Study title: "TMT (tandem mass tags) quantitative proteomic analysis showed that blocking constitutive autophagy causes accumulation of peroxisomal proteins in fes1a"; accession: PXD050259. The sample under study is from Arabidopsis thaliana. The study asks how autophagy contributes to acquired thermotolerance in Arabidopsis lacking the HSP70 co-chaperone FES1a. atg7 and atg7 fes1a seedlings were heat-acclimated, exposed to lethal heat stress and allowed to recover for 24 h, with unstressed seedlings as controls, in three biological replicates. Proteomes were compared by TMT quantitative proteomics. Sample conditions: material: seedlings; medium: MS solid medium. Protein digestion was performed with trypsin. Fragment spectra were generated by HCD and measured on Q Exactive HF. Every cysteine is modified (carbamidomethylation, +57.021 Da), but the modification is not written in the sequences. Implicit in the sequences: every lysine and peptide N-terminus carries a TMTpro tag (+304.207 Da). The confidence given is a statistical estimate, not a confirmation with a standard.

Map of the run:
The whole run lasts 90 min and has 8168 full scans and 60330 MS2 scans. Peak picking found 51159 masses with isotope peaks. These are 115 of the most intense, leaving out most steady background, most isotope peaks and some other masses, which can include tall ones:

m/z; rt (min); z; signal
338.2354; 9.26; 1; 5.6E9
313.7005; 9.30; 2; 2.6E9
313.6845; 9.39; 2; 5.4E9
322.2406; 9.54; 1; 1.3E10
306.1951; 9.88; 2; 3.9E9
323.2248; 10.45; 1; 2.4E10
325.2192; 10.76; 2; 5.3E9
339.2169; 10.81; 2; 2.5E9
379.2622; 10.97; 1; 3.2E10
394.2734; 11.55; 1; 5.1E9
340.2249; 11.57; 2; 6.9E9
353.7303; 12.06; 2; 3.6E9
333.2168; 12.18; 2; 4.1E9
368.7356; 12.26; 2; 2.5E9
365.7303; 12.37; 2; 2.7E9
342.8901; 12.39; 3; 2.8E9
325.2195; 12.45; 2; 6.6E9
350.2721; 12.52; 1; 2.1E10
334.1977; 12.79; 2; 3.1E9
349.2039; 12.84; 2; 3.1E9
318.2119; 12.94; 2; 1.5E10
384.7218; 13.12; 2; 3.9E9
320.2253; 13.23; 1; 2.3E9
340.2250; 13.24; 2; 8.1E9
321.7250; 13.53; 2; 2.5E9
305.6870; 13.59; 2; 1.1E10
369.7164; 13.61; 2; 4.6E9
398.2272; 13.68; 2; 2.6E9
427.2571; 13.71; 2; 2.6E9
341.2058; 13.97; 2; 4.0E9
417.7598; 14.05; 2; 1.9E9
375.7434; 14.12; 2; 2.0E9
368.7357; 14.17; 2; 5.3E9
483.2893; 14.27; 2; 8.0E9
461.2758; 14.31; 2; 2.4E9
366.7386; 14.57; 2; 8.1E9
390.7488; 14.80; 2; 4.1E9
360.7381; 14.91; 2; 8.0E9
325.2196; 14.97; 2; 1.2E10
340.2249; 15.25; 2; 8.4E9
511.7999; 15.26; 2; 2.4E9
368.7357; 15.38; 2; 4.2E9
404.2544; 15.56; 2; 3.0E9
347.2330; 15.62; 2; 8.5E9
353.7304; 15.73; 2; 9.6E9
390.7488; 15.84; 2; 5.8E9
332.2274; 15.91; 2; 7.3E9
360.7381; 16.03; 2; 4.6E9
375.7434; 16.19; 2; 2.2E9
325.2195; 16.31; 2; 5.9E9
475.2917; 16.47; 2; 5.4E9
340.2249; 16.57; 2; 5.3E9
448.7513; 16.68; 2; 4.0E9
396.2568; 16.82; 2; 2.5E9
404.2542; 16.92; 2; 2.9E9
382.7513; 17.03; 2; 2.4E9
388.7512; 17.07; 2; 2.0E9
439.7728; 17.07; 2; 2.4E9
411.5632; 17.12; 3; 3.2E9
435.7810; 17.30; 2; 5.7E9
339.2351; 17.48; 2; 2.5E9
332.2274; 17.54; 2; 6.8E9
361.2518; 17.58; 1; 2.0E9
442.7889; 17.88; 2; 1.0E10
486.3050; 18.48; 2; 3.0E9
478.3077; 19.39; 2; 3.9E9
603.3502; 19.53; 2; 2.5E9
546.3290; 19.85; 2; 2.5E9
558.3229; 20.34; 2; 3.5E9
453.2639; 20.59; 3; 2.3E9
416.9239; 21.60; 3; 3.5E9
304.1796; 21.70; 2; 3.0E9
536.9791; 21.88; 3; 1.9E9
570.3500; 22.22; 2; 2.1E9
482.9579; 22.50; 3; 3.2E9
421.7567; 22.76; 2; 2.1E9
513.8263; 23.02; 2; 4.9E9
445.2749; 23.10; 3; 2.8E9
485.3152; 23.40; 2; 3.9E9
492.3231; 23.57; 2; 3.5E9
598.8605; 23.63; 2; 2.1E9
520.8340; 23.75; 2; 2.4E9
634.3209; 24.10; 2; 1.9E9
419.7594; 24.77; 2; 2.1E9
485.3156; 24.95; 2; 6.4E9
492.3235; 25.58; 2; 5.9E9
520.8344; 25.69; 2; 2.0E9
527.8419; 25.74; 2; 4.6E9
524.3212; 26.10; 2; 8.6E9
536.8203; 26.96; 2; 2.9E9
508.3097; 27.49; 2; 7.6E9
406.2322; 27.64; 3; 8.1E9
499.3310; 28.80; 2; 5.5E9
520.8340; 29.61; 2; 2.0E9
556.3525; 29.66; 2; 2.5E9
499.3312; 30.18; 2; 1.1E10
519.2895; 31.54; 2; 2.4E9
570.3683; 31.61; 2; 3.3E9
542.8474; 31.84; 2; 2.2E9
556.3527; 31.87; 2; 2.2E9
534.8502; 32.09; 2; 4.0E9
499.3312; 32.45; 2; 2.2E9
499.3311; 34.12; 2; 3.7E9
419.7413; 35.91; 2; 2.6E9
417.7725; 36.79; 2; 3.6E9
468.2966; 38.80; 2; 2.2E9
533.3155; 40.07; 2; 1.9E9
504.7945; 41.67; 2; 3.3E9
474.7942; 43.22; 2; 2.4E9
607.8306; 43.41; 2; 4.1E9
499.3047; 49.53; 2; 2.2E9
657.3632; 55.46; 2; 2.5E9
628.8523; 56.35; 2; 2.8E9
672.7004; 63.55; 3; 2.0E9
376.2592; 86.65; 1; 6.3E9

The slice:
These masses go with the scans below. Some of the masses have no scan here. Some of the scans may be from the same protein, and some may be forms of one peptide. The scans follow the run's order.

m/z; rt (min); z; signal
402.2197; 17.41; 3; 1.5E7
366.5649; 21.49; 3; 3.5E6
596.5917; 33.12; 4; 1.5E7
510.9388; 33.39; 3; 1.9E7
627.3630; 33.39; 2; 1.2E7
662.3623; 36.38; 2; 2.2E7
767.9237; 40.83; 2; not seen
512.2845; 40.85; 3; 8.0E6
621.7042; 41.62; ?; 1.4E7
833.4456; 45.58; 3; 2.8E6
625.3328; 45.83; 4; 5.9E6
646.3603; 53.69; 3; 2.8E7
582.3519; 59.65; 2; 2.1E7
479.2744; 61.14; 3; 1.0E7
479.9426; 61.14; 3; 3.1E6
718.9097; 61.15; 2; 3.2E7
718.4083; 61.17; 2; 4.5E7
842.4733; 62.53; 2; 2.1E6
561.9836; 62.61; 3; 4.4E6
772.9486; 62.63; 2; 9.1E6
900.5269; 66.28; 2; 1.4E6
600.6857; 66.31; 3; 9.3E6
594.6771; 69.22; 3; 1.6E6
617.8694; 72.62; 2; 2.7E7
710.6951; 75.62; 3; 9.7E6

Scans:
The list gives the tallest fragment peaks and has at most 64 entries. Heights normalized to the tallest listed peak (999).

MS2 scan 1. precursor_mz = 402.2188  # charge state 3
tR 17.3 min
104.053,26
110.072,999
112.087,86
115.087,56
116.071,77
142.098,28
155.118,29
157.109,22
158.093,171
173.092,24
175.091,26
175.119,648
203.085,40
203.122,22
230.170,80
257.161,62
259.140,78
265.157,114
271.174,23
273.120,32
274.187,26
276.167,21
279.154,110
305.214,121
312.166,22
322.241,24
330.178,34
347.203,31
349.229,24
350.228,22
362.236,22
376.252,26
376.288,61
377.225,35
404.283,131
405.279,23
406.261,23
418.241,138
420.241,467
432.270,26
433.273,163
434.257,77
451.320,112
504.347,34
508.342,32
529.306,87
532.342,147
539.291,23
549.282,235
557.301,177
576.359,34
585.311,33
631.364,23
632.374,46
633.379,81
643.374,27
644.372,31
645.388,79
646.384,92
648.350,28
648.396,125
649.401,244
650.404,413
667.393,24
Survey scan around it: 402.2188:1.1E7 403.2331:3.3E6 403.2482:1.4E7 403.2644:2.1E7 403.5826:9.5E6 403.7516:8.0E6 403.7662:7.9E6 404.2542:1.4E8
Proposed sequence: DHVMAATR (0.99)
Annotation: 175.119 (y1) | 276.167 (y2) | 347.203 (y3) | 418.241 (y4) | 549.282 (y5) | 648.350 (y6) | 420.241 (b1) | 557.301 (b2) | 279.154 (b2++) | 157.109 (y1-H2O) | 158.093 (y1-NH3) | 259.140 (y2-NH3) | 330.178 (y3-NH3) | 539.291 (b2-H2O) | 529.306 (a2) | 173.092 (internal AT) | 175.091 (internal MA-CO) | 203.085 (internal MA) | 104.053 (imm. M) | 110.072 (imm. H) | 112.087 (imm. R-NH3) | 305.214 (intact tag)

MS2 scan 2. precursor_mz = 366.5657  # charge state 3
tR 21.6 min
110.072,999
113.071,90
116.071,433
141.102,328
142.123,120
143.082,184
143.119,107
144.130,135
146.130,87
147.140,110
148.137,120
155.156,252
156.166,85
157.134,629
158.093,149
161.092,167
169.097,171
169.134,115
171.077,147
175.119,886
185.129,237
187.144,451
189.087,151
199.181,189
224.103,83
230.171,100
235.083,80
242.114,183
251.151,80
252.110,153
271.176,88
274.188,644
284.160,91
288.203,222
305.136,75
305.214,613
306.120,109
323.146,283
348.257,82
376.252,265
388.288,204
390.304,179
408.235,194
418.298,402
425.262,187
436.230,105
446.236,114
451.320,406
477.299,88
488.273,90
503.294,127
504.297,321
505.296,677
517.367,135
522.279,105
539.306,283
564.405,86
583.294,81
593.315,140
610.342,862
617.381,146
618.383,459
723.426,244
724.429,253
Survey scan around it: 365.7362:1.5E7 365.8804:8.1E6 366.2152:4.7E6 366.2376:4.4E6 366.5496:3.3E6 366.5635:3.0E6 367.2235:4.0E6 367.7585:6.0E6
Proposed sequence: not identified

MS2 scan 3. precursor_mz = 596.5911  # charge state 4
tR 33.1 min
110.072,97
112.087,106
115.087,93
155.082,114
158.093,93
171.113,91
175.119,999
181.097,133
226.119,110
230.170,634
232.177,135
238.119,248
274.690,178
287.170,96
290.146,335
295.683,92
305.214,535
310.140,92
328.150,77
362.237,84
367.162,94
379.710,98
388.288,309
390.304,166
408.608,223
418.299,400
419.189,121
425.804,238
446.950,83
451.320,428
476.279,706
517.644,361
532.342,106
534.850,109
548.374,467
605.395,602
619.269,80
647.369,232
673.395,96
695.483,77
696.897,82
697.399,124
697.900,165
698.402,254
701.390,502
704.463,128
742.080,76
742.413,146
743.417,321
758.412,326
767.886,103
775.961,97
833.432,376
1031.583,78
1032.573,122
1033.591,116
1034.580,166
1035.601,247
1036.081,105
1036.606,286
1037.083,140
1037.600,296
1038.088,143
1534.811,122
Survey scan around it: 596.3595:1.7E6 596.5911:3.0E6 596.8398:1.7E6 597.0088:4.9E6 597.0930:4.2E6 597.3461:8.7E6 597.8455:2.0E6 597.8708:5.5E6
Proposed sequence: LNDADPDDKPSKR (0.99)
Annotation: 175.119 (y1) | 408.608 (y5+++) | 446.950 (y6+++) | 775.961 (y8++) | 517.644 (y8+++) | 418.299 (b1) | 532.342 (b2) | 647.369 (b3) | 833.432 (b5) | 158.093 (y1-NH3) | 390.304 (a1) | 112.087 (imm. R-NH3) | 305.214 (intact tag)
Probably mixed in: GNPQGPTEVGPK, 3+, precursor 597.01. Ions: 451.320 (y1) | 476.279 (b2) | 548.374 (y2) | 605.395 (y3) | 701.390 (b4) | 704.463 (y4) | 758.412 (b5)

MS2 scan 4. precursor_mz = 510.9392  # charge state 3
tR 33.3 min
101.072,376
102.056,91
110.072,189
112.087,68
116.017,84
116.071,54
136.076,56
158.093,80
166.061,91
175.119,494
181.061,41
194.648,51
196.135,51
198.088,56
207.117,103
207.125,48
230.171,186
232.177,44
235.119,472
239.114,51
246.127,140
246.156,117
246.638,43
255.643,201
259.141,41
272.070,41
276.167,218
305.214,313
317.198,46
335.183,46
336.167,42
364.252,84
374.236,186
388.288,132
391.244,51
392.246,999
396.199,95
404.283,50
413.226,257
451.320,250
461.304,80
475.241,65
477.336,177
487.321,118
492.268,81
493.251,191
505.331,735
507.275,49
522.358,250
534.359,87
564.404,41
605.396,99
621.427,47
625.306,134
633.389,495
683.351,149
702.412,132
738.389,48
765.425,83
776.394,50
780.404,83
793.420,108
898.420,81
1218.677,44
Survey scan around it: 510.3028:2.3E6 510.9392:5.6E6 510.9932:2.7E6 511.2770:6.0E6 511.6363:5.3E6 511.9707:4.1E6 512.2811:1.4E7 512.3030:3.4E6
Proposed sequence: SLQCIDPHTR (0.99)
Annotation: 175.119 (y1) | 276.167 (y2) | 413.226 (y3) | 207.117 (y3++) | 255.643 (y4++) | 625.306 (y5) | 738.389 (y6) | 898.420 (y7) | 392.246 (b1) | 505.331 (b2) | 633.389 (b3) | 793.420 (b4) | 158.093 (y1-NH3) | 259.141 (y2-NH3) | 396.199 (y3-NH3) | 492.268 (y4-H2O) | 493.251 (y4-NH3) | 246.638 (y4-H2O++) | 487.321 (b2-H2O) | 776.394 (b4-NH3) | 364.252 (a1) | 477.336 (a2) | 605.396 (a3) | 765.425 (a4) | 207.125 (internal PH-CO) | 235.119 (internal PH) | 239.114 (internal HT) | 336.167 (internal PHT) | 101.072 (imm. Q) | 110.072 (imm. H) | 112.087 (imm. R-NH3) | 305.214 (intact tag)

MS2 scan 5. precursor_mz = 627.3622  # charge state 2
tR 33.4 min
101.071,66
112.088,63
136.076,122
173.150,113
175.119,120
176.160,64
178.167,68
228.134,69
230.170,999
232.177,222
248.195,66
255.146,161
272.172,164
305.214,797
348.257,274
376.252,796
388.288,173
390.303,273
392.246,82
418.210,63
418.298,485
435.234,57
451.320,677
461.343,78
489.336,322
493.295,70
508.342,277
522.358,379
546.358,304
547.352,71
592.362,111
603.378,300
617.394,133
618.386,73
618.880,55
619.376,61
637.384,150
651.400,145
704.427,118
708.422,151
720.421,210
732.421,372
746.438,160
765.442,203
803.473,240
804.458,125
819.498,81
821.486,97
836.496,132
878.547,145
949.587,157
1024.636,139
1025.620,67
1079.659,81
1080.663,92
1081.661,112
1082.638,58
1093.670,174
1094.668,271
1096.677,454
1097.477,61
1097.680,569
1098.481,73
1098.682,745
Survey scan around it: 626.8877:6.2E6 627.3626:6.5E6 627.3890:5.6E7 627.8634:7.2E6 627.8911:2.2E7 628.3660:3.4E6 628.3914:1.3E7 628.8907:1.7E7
Proposed sequence: STVQVYPR (0.90)
Annotation: 175.119 (y1) | 272.172 (y2) | 435.234 (y3) | 392.246 (b1) | 493.295 (b2) | 592.362 (b3) | 720.421 (b4) | 255.146 (y2-NH3) | 418.210 (y3-NH3) | 101.071 (imm. Q) | 112.088 (imm. R-NH3) | 136.076 (imm. Y) | 305.214 (intact tag)

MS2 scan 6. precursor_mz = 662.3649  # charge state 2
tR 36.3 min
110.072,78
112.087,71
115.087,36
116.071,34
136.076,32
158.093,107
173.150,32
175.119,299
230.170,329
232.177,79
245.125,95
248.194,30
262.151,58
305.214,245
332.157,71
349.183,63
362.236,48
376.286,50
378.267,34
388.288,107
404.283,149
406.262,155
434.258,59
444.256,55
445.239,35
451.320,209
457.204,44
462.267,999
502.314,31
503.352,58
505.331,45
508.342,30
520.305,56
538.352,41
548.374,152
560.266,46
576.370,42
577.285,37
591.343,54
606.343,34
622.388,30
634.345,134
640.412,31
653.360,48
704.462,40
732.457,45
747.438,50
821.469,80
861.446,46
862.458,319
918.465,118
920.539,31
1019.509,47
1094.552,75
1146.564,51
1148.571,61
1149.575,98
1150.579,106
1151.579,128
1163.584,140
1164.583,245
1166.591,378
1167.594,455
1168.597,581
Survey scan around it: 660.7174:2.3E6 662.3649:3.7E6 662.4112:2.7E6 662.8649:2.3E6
Proposed sequence: TGGGGLDLSSR (0.99)
Annotation: 175.119 (y1) | 262.151 (y2) | 349.183 (y3) | 462.267 (y4) | 861.446 (y9) | 918.465 (y10) | 406.262 (b1) | 520.305 (b3) | 634.345 (b5) | 747.438 (b6) | 862.458 (b7) | 158.093 (y1-NH3) | 245.125 (y2-NH3) | 332.157 (y3-NH3) | 444.256 (y4-H2O) | 445.239 (y4-NH3) | 560.266 (y5-NH3) | 378.267 (a1) | 653.360 (precursor-H2O++) | 112.087 (imm. R-NH3) | 305.214 (intact tag)

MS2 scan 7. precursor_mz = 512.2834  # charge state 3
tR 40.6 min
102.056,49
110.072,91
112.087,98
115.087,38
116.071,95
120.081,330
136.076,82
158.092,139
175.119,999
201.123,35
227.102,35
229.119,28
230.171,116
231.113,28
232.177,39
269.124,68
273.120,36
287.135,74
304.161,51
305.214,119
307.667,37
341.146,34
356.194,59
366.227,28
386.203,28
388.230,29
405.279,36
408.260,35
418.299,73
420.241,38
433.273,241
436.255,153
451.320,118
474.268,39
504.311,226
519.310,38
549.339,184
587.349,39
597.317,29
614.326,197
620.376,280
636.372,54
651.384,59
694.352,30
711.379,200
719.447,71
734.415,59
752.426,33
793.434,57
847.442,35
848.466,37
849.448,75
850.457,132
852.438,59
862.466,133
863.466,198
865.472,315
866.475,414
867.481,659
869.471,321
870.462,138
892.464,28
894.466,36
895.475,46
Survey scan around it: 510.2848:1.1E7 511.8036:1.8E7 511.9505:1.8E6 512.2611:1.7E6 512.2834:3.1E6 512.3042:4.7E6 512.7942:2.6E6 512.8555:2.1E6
Proposed sequence: QAFTAPPENVR with an M+1 precursor (0.99)
Annotation: 175.119 (y1) | 388.230 (y3) | 614.326 (y5) | 307.667 (y5++) | 711.379 (y6) | 356.194 (y6++) | 433.273 (b1) | 504.311 (b2) | 651.384 (b3) | 752.426 (b4) | 158.092 (y1-NH3) | 694.352 (y6-NH3) | 734.415 (b4-H2O) | 405.279 (a1) | 341.146 (internal PEN) | 102.056 (imm. E) | 112.087 (imm. R-NH3) | 120.081 (imm. F) | 305.214 (intact tag)

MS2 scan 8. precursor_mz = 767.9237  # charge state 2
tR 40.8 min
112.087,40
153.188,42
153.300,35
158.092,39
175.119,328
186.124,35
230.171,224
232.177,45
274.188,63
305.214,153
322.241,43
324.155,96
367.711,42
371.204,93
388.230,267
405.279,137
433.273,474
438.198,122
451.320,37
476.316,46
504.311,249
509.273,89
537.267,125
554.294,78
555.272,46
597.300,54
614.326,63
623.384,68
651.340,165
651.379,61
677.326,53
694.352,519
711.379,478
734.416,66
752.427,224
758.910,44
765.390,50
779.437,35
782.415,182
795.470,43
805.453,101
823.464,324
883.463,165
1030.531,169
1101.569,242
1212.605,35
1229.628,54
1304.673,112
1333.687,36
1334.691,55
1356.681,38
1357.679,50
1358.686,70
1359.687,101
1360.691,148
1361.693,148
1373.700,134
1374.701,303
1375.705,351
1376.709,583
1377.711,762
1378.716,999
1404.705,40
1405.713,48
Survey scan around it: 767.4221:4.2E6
Proposed sequence: QAFTAPPENVR with an M+1 precursor (0.99)
Annotation: 175.119 (y1) | 274.188 (y2) | 388.230 (y3) | 614.326 (y5) | 711.379 (y6) | 782.415 (y7) | 883.463 (y8) | 1030.531 (y9) | 1101.569 (y10) | 433.273 (b1) | 504.311 (b2) | 651.379 (b3) | 752.427 (b4) | 823.464 (b5) | 158.092 (y1-NH3) | 371.204 (y3-NH3) | 597.300 (y5-NH3) | 694.352 (y6-NH3) | 765.390 (y7-NH3) | 734.416 (b4-H2O) | 805.453 (b5-H2O) | 405.279 (a1) | 476.316 (a2) | 623.384 (a3) | 795.470 (a5) | 758.910 (precursor-NH3++) | 324.155 (internal PPE) | 438.198 (internal PPEN) | 537.267 (internal PPENV) | 112.087 (imm. R-NH3) | 305.214 (intact tag)

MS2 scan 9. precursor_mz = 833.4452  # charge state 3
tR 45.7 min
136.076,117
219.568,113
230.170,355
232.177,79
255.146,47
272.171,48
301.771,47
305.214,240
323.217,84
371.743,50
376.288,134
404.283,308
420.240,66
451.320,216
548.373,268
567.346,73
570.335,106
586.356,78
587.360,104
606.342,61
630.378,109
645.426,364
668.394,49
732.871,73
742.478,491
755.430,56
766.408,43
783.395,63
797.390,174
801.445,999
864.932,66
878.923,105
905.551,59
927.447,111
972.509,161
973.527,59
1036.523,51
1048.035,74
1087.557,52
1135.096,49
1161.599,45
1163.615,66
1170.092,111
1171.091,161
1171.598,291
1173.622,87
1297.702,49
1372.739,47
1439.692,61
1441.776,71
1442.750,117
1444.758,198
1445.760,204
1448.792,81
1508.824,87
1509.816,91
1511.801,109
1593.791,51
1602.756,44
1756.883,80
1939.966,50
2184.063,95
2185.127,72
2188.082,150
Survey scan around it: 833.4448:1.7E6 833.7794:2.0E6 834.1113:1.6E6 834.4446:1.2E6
Proposed sequence: VYTSSTSYRDEYPPPK (0.90)
Annotation: 451.320 (y1) | 548.373 (y2) | 645.426 (y3) | 323.217 (y3++) | 742.478 (y4) | 371.743 (y4++) | 905.551 (y5) | 404.283 (b1) | 567.346 (b2) | 668.394 (b3) | 755.430 (b4) | 732.871 (b10++) | 797.390 (b11++) | 878.923 (b12++) | 927.447 (b13++) | 376.288 (a1) | 136.076 (imm. Y) | 305.214 (intact tag)

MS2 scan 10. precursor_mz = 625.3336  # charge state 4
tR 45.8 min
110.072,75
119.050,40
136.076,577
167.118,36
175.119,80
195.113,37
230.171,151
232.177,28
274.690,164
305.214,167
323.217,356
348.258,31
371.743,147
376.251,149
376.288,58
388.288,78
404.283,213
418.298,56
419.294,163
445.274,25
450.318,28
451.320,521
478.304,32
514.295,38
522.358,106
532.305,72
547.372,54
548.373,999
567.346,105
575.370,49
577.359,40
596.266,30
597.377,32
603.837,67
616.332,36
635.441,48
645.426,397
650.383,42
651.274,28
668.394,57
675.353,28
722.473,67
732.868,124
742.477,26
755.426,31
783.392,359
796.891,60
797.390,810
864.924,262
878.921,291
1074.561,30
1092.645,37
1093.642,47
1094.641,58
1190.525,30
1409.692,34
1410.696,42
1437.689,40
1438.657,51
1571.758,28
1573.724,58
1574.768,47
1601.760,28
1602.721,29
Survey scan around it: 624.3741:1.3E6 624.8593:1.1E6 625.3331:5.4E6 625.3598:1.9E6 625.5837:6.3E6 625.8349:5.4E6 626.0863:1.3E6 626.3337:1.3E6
The same neutral mass as scan 9, at another charge and at about the same time. Shared peaks include that scan's b11++, b12++, y1, y2, y3, y3++, y4 and y4++.
Proposed sequence: VYTSSTSYRDEYPPPK (0.99)
Annotation: 451.320 (y1) | 548.373 (y2) | 274.690 (y2++) | 645.426 (y3) | 323.217 (y3++) | 742.477 (y4) | 371.743 (y4++) | 404.283 (b1) | 567.346 (b2) | 668.394 (b3) | 755.426 (b4) | 675.353 (b9++) | 732.868 (b10++) | 797.390 (b11++) | 878.921 (b12++) | 650.383 (b3-H2O) | 376.288 (a1) | 167.118 (internal PP-CO) | 195.113 (internal PP) | 136.076 (imm. Y) | 305.214 (intact tag)

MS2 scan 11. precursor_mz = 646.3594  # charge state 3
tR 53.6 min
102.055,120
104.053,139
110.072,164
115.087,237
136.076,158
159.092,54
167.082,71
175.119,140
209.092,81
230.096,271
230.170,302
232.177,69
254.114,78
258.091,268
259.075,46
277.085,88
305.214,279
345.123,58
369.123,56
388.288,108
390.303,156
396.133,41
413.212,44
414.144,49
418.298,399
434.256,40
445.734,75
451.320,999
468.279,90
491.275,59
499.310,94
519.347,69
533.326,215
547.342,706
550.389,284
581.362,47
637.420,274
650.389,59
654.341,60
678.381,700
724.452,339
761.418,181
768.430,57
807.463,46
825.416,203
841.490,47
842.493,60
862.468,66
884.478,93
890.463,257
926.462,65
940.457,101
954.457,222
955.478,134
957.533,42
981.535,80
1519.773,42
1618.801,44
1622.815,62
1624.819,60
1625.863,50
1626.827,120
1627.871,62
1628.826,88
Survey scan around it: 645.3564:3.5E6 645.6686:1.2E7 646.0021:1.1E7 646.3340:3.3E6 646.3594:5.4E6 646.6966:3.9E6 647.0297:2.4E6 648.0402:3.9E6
Proposed sequence: LYEDDINKYR (0.90)
Annotation: 175.119 (y1) | 499.310 (y5++) | 1519.773 (y9) | 418.298 (b1) | 581.362 (b2) | 940.457 (b5) | 434.256 (y4-NH3++) | 390.303 (a1) | 102.055 (imm. E) | 136.076 (imm. Y) | 305.214 (intact tag)
Probably mixed in: LEM[+15.9949]MEPCSSVK, 3+, precursor 645.67. Ions: 451.320 (y1) | 547.342 (b2) | 550.389 (y2) | 637.420 (y3) | 724.452 (y4) | 825.416 (b4) | 884.478 (y5) | 954.457 (b5) | 981.535 (y6)

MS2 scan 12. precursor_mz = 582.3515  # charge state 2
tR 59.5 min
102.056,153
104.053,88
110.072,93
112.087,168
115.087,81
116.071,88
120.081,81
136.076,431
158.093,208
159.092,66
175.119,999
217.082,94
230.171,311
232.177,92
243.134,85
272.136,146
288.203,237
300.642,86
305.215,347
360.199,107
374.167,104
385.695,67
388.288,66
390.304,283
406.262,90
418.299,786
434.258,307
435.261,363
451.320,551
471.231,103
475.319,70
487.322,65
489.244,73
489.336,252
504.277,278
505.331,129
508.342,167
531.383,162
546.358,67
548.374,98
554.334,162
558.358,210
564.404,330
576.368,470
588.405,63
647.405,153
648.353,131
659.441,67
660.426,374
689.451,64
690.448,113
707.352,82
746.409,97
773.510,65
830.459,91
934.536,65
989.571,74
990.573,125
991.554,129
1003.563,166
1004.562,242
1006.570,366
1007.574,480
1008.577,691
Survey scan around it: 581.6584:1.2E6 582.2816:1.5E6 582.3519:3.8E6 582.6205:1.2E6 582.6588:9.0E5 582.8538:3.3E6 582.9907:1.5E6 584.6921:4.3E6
Proposed sequence: LLEISER (0.85)
Annotation: 175.119 (y1) | 504.277 (y4) | 746.409 (y6) | 418.299 (b1) | 531.383 (b2) | 660.426 (b3) | 773.510 (b4) | 158.093 (y1-NH3) | 374.167 (y3-NH3) | 390.304 (a1) | 102.056 (imm. E) | 112.087 (imm. R-NH3) | 305.215 (intact tag)

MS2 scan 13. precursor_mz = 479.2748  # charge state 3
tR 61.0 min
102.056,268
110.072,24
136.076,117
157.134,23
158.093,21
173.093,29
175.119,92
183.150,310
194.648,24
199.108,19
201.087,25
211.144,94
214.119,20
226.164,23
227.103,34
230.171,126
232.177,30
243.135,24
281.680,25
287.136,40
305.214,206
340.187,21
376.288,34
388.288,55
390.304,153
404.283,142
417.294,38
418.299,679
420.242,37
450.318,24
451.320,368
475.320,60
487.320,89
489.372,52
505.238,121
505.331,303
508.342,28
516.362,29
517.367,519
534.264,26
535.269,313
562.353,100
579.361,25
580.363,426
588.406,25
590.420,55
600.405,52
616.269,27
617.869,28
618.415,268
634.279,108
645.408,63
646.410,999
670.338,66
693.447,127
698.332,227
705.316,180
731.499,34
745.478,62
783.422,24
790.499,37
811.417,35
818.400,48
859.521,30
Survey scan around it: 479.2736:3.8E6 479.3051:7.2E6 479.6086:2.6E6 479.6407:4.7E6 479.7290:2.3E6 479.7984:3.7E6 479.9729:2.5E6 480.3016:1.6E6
Proposed sequence: LSILAESNER (0.99)
Annotation: 175.119 (y1) | 505.238 (y4) | 634.279 (y5) | 705.316 (y6) | 818.400 (y7) | 418.299 (b1) | 505.331 (b2) | 618.415 (b3) | 731.499 (b4) | 158.093 (y1-NH3) | 287.136 (y2-NH3) | 616.269 (y5-H2O) | 487.320 (b2-H2O) | 600.405 (b3-H2O) | 390.304 (a1) | 590.420 (a3) | 102.056 (imm. E) | 305.214 (intact tag)

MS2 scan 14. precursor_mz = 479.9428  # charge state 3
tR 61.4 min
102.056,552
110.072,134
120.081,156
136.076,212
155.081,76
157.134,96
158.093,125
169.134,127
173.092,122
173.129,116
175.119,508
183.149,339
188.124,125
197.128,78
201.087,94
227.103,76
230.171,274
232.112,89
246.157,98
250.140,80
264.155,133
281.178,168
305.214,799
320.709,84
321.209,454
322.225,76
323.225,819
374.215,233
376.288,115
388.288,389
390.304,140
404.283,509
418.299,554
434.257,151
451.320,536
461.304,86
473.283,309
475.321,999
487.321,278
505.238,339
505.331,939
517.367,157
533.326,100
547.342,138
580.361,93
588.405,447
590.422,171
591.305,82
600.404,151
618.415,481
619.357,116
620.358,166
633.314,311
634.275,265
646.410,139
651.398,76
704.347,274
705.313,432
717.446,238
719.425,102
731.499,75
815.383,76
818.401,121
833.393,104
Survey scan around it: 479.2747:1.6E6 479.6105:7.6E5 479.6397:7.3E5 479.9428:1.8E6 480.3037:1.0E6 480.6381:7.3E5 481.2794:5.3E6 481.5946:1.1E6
Proposed sequence: LSILAESNER with an M+2 precursor (0.99)
Annotation: 175.119 (y1) | 505.238 (y4) | 634.275 (y5) | 705.313 (y6) | 818.401 (y7) | 418.299 (b1) | 505.331 (b2) | 618.415 (b3) | 731.499 (b4) | 158.093 (y1-NH3) | 487.321 (b2-H2O) | 600.404 (b3-H2O) | 390.304 (a1) | 590.422 (a3) | 102.056 (imm. E) | 305.214 (intact tag)

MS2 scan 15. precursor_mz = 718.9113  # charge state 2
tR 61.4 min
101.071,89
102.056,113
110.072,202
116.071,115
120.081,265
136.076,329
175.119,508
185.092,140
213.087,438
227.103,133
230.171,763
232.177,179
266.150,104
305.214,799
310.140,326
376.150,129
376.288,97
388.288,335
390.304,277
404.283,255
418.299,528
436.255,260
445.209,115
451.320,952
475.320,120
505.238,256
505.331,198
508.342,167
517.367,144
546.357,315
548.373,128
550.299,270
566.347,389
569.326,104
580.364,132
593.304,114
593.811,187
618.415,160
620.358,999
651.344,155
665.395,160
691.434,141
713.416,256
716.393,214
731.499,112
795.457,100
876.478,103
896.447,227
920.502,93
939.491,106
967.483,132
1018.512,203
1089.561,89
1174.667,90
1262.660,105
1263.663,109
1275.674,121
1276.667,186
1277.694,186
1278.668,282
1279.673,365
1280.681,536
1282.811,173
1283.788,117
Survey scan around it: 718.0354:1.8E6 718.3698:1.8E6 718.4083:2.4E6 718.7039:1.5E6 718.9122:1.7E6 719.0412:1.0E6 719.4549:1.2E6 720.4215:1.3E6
Proposed sequence: LSILAESNER with an M+1 precursor (0.80)
Annotation: 175.119 (y1) | 505.238 (y4) | 1018.512 (y9) | 418.299 (b1) | 505.331 (b2) | 618.415 (b3) | 731.499 (b4) | 390.304 (a1) | 102.056 (imm. E) | 305.214 (intact tag)

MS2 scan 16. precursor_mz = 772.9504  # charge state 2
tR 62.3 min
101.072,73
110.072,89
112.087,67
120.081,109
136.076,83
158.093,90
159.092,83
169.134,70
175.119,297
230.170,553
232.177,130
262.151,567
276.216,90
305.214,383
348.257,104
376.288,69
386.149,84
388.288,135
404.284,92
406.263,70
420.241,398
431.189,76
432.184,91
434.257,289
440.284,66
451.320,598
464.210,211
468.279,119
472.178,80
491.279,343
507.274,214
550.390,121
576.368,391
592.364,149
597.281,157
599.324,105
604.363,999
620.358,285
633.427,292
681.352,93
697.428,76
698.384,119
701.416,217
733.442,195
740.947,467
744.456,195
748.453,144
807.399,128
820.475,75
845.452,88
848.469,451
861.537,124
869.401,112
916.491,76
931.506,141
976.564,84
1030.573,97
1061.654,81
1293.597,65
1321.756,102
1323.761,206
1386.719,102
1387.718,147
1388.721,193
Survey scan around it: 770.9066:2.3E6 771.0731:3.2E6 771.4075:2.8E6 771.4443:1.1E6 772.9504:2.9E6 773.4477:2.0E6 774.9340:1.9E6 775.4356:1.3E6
Proposed sequence: DSILDM[+15.9949]VK (0.99)
Annotation: 451.320 (y1) | 550.390 (y2) | 697.428 (y3) | 420.241 (b1) | 507.274 (b2) | 620.358 (b3) | 733.442 (b4) | 848.469 (b5) | 633.427 (y3-CH4SO) | 748.453 (y4-CH4SO) | 861.537 (y5-CH4SO) | 1061.654 (y7-CH4SO) | 931.506 (b6-CH4SO) | 1030.573 (b7-CH4SO) | 592.364 (a3) | 820.475 (a5) | 740.947 (precursor-CH4SO++) | 305.214 (intact tag)

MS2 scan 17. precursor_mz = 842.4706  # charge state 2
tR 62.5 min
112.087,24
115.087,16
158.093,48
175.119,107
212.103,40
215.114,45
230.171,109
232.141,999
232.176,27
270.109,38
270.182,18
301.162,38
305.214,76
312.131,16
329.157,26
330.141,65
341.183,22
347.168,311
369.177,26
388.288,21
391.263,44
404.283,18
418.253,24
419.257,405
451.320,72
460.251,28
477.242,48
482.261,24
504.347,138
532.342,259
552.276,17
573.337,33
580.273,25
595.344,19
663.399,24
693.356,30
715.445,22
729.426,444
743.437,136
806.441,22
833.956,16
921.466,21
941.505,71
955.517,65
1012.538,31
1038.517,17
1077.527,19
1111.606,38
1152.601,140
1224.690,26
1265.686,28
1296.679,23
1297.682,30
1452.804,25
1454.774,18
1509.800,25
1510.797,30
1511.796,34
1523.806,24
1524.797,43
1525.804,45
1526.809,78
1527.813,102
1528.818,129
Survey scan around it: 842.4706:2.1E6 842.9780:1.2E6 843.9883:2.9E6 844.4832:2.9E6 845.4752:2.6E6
Proposed sequence: NLPNPDGVLIN[+0.9840]GR (0.99)
Annotation: 175.119 (y1) | 232.141 (y2) | 347.168 (y3) | 460.251 (y4) | 573.337 (y5) | 729.426 (y7) | 941.505 (y9) | 1152.601 (y11) | 1265.686 (y12) | 419.257 (b1) | 532.342 (b2) | 743.437 (b4) | 955.517 (b6) | 1012.538 (b7) | 1111.606 (b8) | 1224.690 (b9) | 1452.804 (b11) | 158.093 (y1-NH3) | 215.114 (y2-NH3) | 329.157 (y3-H2O) | 330.141 (y3-NH3) | 1038.517 (y10-NH3) | 391.263 (a1) | 504.347 (a2) | 715.445 (a4) | 833.956 (precursor-NH3++) | 212.103 (internal PN) | 270.109 (internal PDG) | 270.182 (internal GVL) | 369.177 (internal PDGV) | 482.261 (internal PDGVL) | 580.273 (internal PNPDGV) | 595.344 (internal PDGVLI) | 112.087 (imm. R-NH3) | 305.214 (intact tag)

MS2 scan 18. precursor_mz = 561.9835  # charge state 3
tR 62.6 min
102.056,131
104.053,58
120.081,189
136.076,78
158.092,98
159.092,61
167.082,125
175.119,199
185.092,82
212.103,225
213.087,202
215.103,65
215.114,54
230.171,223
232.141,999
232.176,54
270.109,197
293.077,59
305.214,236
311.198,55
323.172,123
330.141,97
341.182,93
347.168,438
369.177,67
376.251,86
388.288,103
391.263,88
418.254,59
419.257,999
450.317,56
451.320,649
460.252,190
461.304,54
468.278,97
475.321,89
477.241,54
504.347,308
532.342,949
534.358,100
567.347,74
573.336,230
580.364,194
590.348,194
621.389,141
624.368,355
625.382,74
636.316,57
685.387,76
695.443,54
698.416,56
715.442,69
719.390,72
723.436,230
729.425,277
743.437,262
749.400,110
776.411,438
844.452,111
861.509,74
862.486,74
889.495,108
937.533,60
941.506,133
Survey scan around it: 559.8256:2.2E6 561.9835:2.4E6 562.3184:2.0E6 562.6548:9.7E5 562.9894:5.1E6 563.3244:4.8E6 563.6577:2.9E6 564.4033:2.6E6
The same neutral mass as scan 17, in a different charge state and at about the same time. Shared peaks include scan 17's b4, y1, y2, y3, y4, y5, y7 and y9.
Proposed sequence: NLPNPDGVLIN[+0.9840]GR (0.99)
Annotation: 175.119 (y1) | 232.141 (y2) | 347.168 (y3) | 460.252 (y4) | 573.336 (y5) | 729.425 (y7) | 844.452 (y8) | 941.506 (y9) | 419.257 (b1) | 532.342 (b2) | 743.437 (b4) | 158.092 (y1-NH3) | 215.114 (y2-NH3) | 330.141 (y3-NH3) | 391.263 (a1) | 504.347 (a2) | 715.442 (a4) | 185.092 (internal PD-CO) | 212.103 (internal PN) | 213.087 (internal PD) | 270.109 (internal PDG) | 369.177 (internal PDGV) | 305.214 (intact tag)

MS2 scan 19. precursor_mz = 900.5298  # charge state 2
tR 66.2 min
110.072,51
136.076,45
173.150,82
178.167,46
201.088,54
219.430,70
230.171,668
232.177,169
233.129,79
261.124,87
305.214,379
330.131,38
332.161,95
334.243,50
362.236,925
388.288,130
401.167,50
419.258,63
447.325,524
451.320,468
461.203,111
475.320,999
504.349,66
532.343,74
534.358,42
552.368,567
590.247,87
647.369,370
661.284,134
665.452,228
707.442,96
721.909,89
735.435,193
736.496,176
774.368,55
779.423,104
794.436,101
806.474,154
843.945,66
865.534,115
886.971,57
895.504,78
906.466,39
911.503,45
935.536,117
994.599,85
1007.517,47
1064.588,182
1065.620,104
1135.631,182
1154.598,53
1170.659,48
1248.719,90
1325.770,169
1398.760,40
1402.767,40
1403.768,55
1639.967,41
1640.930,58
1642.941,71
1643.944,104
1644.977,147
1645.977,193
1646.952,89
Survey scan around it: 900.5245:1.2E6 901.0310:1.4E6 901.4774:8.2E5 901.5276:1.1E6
Proposed sequence: GLPYAEEAITK (0.90)
Annotation: 451.320 (y1) | 552.368 (y2) | 665.452 (y3) | 736.496 (y4) | 865.534 (y5) | 1065.620 (y7) | 362.236 (b1) | 475.320 (b2) | 735.435 (b4) | 806.474 (b5) | 534.358 (y2-H2O) | 334.243 (a1) | 447.325 (a2) | 707.442 (a4) | 201.088 (internal AE) | 233.129 (internal PY-CO) | 261.124 (internal PY) | 330.131 (internal AEE) | 332.161 (internal PYA) | 401.167 (internal AEEA) | 461.203 (internal PYAE) | 590.247 (internal PYAEE) | 661.284 (internal PYAEEA) | 136.076 (imm. Y) | 305.214 (intact tag)

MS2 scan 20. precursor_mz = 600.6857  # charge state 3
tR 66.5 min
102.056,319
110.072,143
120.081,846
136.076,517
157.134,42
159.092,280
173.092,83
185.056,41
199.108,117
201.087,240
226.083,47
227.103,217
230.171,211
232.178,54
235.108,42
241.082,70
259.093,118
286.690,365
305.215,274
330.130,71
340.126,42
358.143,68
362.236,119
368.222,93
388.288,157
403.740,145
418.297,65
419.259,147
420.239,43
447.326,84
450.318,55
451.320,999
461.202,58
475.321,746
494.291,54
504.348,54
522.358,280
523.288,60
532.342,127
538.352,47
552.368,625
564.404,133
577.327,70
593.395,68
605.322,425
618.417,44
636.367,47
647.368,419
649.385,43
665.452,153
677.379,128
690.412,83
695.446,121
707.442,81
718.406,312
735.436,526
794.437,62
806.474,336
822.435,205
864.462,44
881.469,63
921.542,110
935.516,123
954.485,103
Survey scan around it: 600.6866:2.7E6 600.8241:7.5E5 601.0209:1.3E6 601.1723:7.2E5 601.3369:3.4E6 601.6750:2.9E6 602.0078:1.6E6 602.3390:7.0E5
Same neutral mass as scan 19, in a different charge state and at about the same time. Recurring here: scan 19's b1, b2, b4, b5, y1, y2 and y3.
Proposed sequence: GLPYAEEAITK (0.99)
Annotation: 451.320 (y1) | 552.368 (y2) | 665.452 (y3) | 362.236 (b1) | 475.321 (b2) | 735.436 (b4) | 806.474 (b5) | 935.516 (b6) | 447.326 (a2) | 707.442 (a4) | 330.130 (internal AEE) | 461.202 (internal PYAE) | 102.056 (imm. E) | 136.076 (imm. Y) | 305.215 (intact tag)

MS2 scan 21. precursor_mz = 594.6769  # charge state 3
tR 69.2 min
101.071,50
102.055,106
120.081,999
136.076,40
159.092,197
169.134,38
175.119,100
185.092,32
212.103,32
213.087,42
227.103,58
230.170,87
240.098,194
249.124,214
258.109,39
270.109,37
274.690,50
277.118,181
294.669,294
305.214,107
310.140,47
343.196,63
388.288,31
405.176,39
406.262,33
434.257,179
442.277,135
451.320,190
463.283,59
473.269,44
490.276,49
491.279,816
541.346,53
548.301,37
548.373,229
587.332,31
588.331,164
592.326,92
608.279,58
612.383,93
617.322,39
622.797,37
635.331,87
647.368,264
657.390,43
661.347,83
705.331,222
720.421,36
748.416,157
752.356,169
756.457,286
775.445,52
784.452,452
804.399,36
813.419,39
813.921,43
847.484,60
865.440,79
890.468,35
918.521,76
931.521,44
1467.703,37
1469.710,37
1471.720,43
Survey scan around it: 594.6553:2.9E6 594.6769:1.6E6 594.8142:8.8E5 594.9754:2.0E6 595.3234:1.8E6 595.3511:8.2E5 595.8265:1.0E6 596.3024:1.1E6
Proposed sequence: QDSLVAWEPK with an M+1 precursor (0.85)
Annotation: 451.320 (y1) | 548.373 (y2) | 274.690 (y2++) | 548.301 (b2) | 635.331 (b3) | 748.416 (b4) | 847.484 (b5) | 918.521 (b6) | 617.322 (b3-H2O) | 720.421 (a4) | 101.071 (imm. Q) | 102.055 (imm. E) | 159.092 (imm. W) | 305.214 (intact tag)

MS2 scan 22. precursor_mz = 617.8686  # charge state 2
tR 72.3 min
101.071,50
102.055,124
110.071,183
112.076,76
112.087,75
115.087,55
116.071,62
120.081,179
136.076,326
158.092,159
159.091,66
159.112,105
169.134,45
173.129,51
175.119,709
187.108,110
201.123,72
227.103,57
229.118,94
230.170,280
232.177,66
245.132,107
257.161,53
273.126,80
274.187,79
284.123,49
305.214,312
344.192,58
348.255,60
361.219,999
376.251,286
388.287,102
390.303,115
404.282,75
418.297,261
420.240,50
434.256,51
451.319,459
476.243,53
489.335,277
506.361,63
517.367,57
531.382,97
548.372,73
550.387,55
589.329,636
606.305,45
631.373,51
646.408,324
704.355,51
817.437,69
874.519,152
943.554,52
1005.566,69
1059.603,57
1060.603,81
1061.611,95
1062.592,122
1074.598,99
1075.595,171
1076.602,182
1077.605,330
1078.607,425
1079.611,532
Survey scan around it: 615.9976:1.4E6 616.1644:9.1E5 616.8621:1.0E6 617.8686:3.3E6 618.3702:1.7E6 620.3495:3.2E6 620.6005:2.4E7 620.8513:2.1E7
Proposed sequence: LLDLDSVR (0.99)
Annotation: 175.119 (y1) | 274.187 (y2) | 361.219 (y3) | 476.243 (y4) | 589.329 (y5) | 704.355 (y6) | 817.437 (y7) | 418.297 (b1) | 531.382 (b2) | 646.408 (b3) | 874.519 (b5) | 158.092 (y1-NH3) | 257.161 (y2-NH3) | 344.192 (y3-NH3) | 390.303 (a1) | 112.087 (imm. R-NH3) | 305.214 (intact tag)

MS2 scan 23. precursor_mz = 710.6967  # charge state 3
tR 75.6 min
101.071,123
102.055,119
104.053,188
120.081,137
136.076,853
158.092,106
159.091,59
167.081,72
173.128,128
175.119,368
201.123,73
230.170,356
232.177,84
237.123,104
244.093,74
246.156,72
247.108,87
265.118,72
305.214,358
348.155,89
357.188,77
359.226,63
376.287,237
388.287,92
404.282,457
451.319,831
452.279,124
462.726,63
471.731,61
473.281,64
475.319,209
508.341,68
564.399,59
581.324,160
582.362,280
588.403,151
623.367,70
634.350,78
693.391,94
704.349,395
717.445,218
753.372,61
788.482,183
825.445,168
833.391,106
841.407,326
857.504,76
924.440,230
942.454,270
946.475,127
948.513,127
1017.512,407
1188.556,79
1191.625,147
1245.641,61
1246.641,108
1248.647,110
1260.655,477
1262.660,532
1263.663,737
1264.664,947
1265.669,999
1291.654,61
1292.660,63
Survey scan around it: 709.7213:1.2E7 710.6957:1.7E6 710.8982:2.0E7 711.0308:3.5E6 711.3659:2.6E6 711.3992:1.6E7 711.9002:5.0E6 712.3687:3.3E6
Proposed sequence: FEEMTYTVDQMK (0.99)
Annotation: 451.319 (y1) | 582.362 (y2) | 825.445 (y4) | 452.279 (b1) | 581.324 (b2) | 841.407 (b4) | 942.454 (b5) | 693.391 (y3-NH3) | 924.440 (b5-H2O) | 1188.556 (b7-H2O) | 101.071 (imm. Q) | 102.055 (imm. E) | 104.053 (imm. M) | 120.081 (imm. F) | 136.076 (imm. Y) | 305.214 (intact tag)
Probably mixed in: VALEACVQAR, 2+, precursor 710.90. Ions: 175.119 (y1) | 246.156 (y2) | 473.281 (y4) | 475.319 (b2) | 588.403 (b3) | 704.349 (y6) | 717.445 (b4) | 788.482 (b5) | 833.391 (y7) | 946.475 (y8) | 948.513 (b6) | 1017.512 (y9)

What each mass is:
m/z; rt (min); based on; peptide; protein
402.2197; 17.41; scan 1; DHVMAATR; TIF3C1
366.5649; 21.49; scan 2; unknown; -
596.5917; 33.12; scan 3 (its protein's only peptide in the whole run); LNDADPDDKPSKR; hypothetical protein (A0A7G2EPN7) (rests on one peptide)
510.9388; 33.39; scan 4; SLQCIDPHTR; TIF3C1
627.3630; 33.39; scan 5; STVQVYPR; SKS4
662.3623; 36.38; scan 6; TGGGGLDLSSR; TIF3C1
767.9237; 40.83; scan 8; QAFTAPPENVR with an M+1 precursor; TIF3C1
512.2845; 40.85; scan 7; QAFTAPPENVR with an M+1 precursor; TIF3C1
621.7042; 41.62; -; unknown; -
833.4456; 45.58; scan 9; VYTSSTSYRDEYPPPK; SKS4
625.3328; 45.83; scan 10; VYTSSTSYRDEYPPPK; SKS4
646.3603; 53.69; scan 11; LYEDDINKYR; TIF3C1
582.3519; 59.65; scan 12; LLEISER; TIF3C1 (or a close relative)
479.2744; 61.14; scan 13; LSILAESNER; TIF3C1
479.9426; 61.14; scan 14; LSILAESNER with an M+2 precursor; TIF3C1
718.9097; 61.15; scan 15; LSILAESNER with an M+1 precursor (uncertain); TIF3C1, if the peptide is right
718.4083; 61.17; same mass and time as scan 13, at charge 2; LSILAESNER; TIF3C1
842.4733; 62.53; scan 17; NLPNPDGVLIN[+0.9840]GR; SKS4
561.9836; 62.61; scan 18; NLPNPDGVLIN[+0.9840]GR; SKS4
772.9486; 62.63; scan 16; DSILDM[+15.9949]VK; TIF3C1
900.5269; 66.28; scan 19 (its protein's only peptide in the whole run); GLPYAEEAITK; APS4 (rests on one peptide)
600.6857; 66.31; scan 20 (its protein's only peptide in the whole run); GLPYAEEAITK; APS4 (rests on one peptide)
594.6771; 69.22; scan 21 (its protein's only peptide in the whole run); QDSLVAWEPK with an M+1 precursor; BGLU22 (rests on one peptide)
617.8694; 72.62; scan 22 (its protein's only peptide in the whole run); LLDLDSVR; RPT2 (rests on one peptide)
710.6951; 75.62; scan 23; FEEMTYTVDQMK; TIF3C1

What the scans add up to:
- Scans 1, 4, 6, 7, 8, 11, 12, 13, 14, 16 and 23: 9 peptides of Eukaryotic translation initiation factor 3 subunit C (TIF3C1, O49160). These scans cover residues 60-71, 154-163, 370-379, 648-673, 700-707, 790-799 and 805-815 of its 900 residues. 1 of the peptides could also come from a close relative. Scan 15 may belong here too.
- Scans 5, 9, 10, 17 and 18: 3 peptides of At4g22010 (SKS4, O65449). These scans cover residues 183-195, 468-475 and 510-525 of its 541 residues.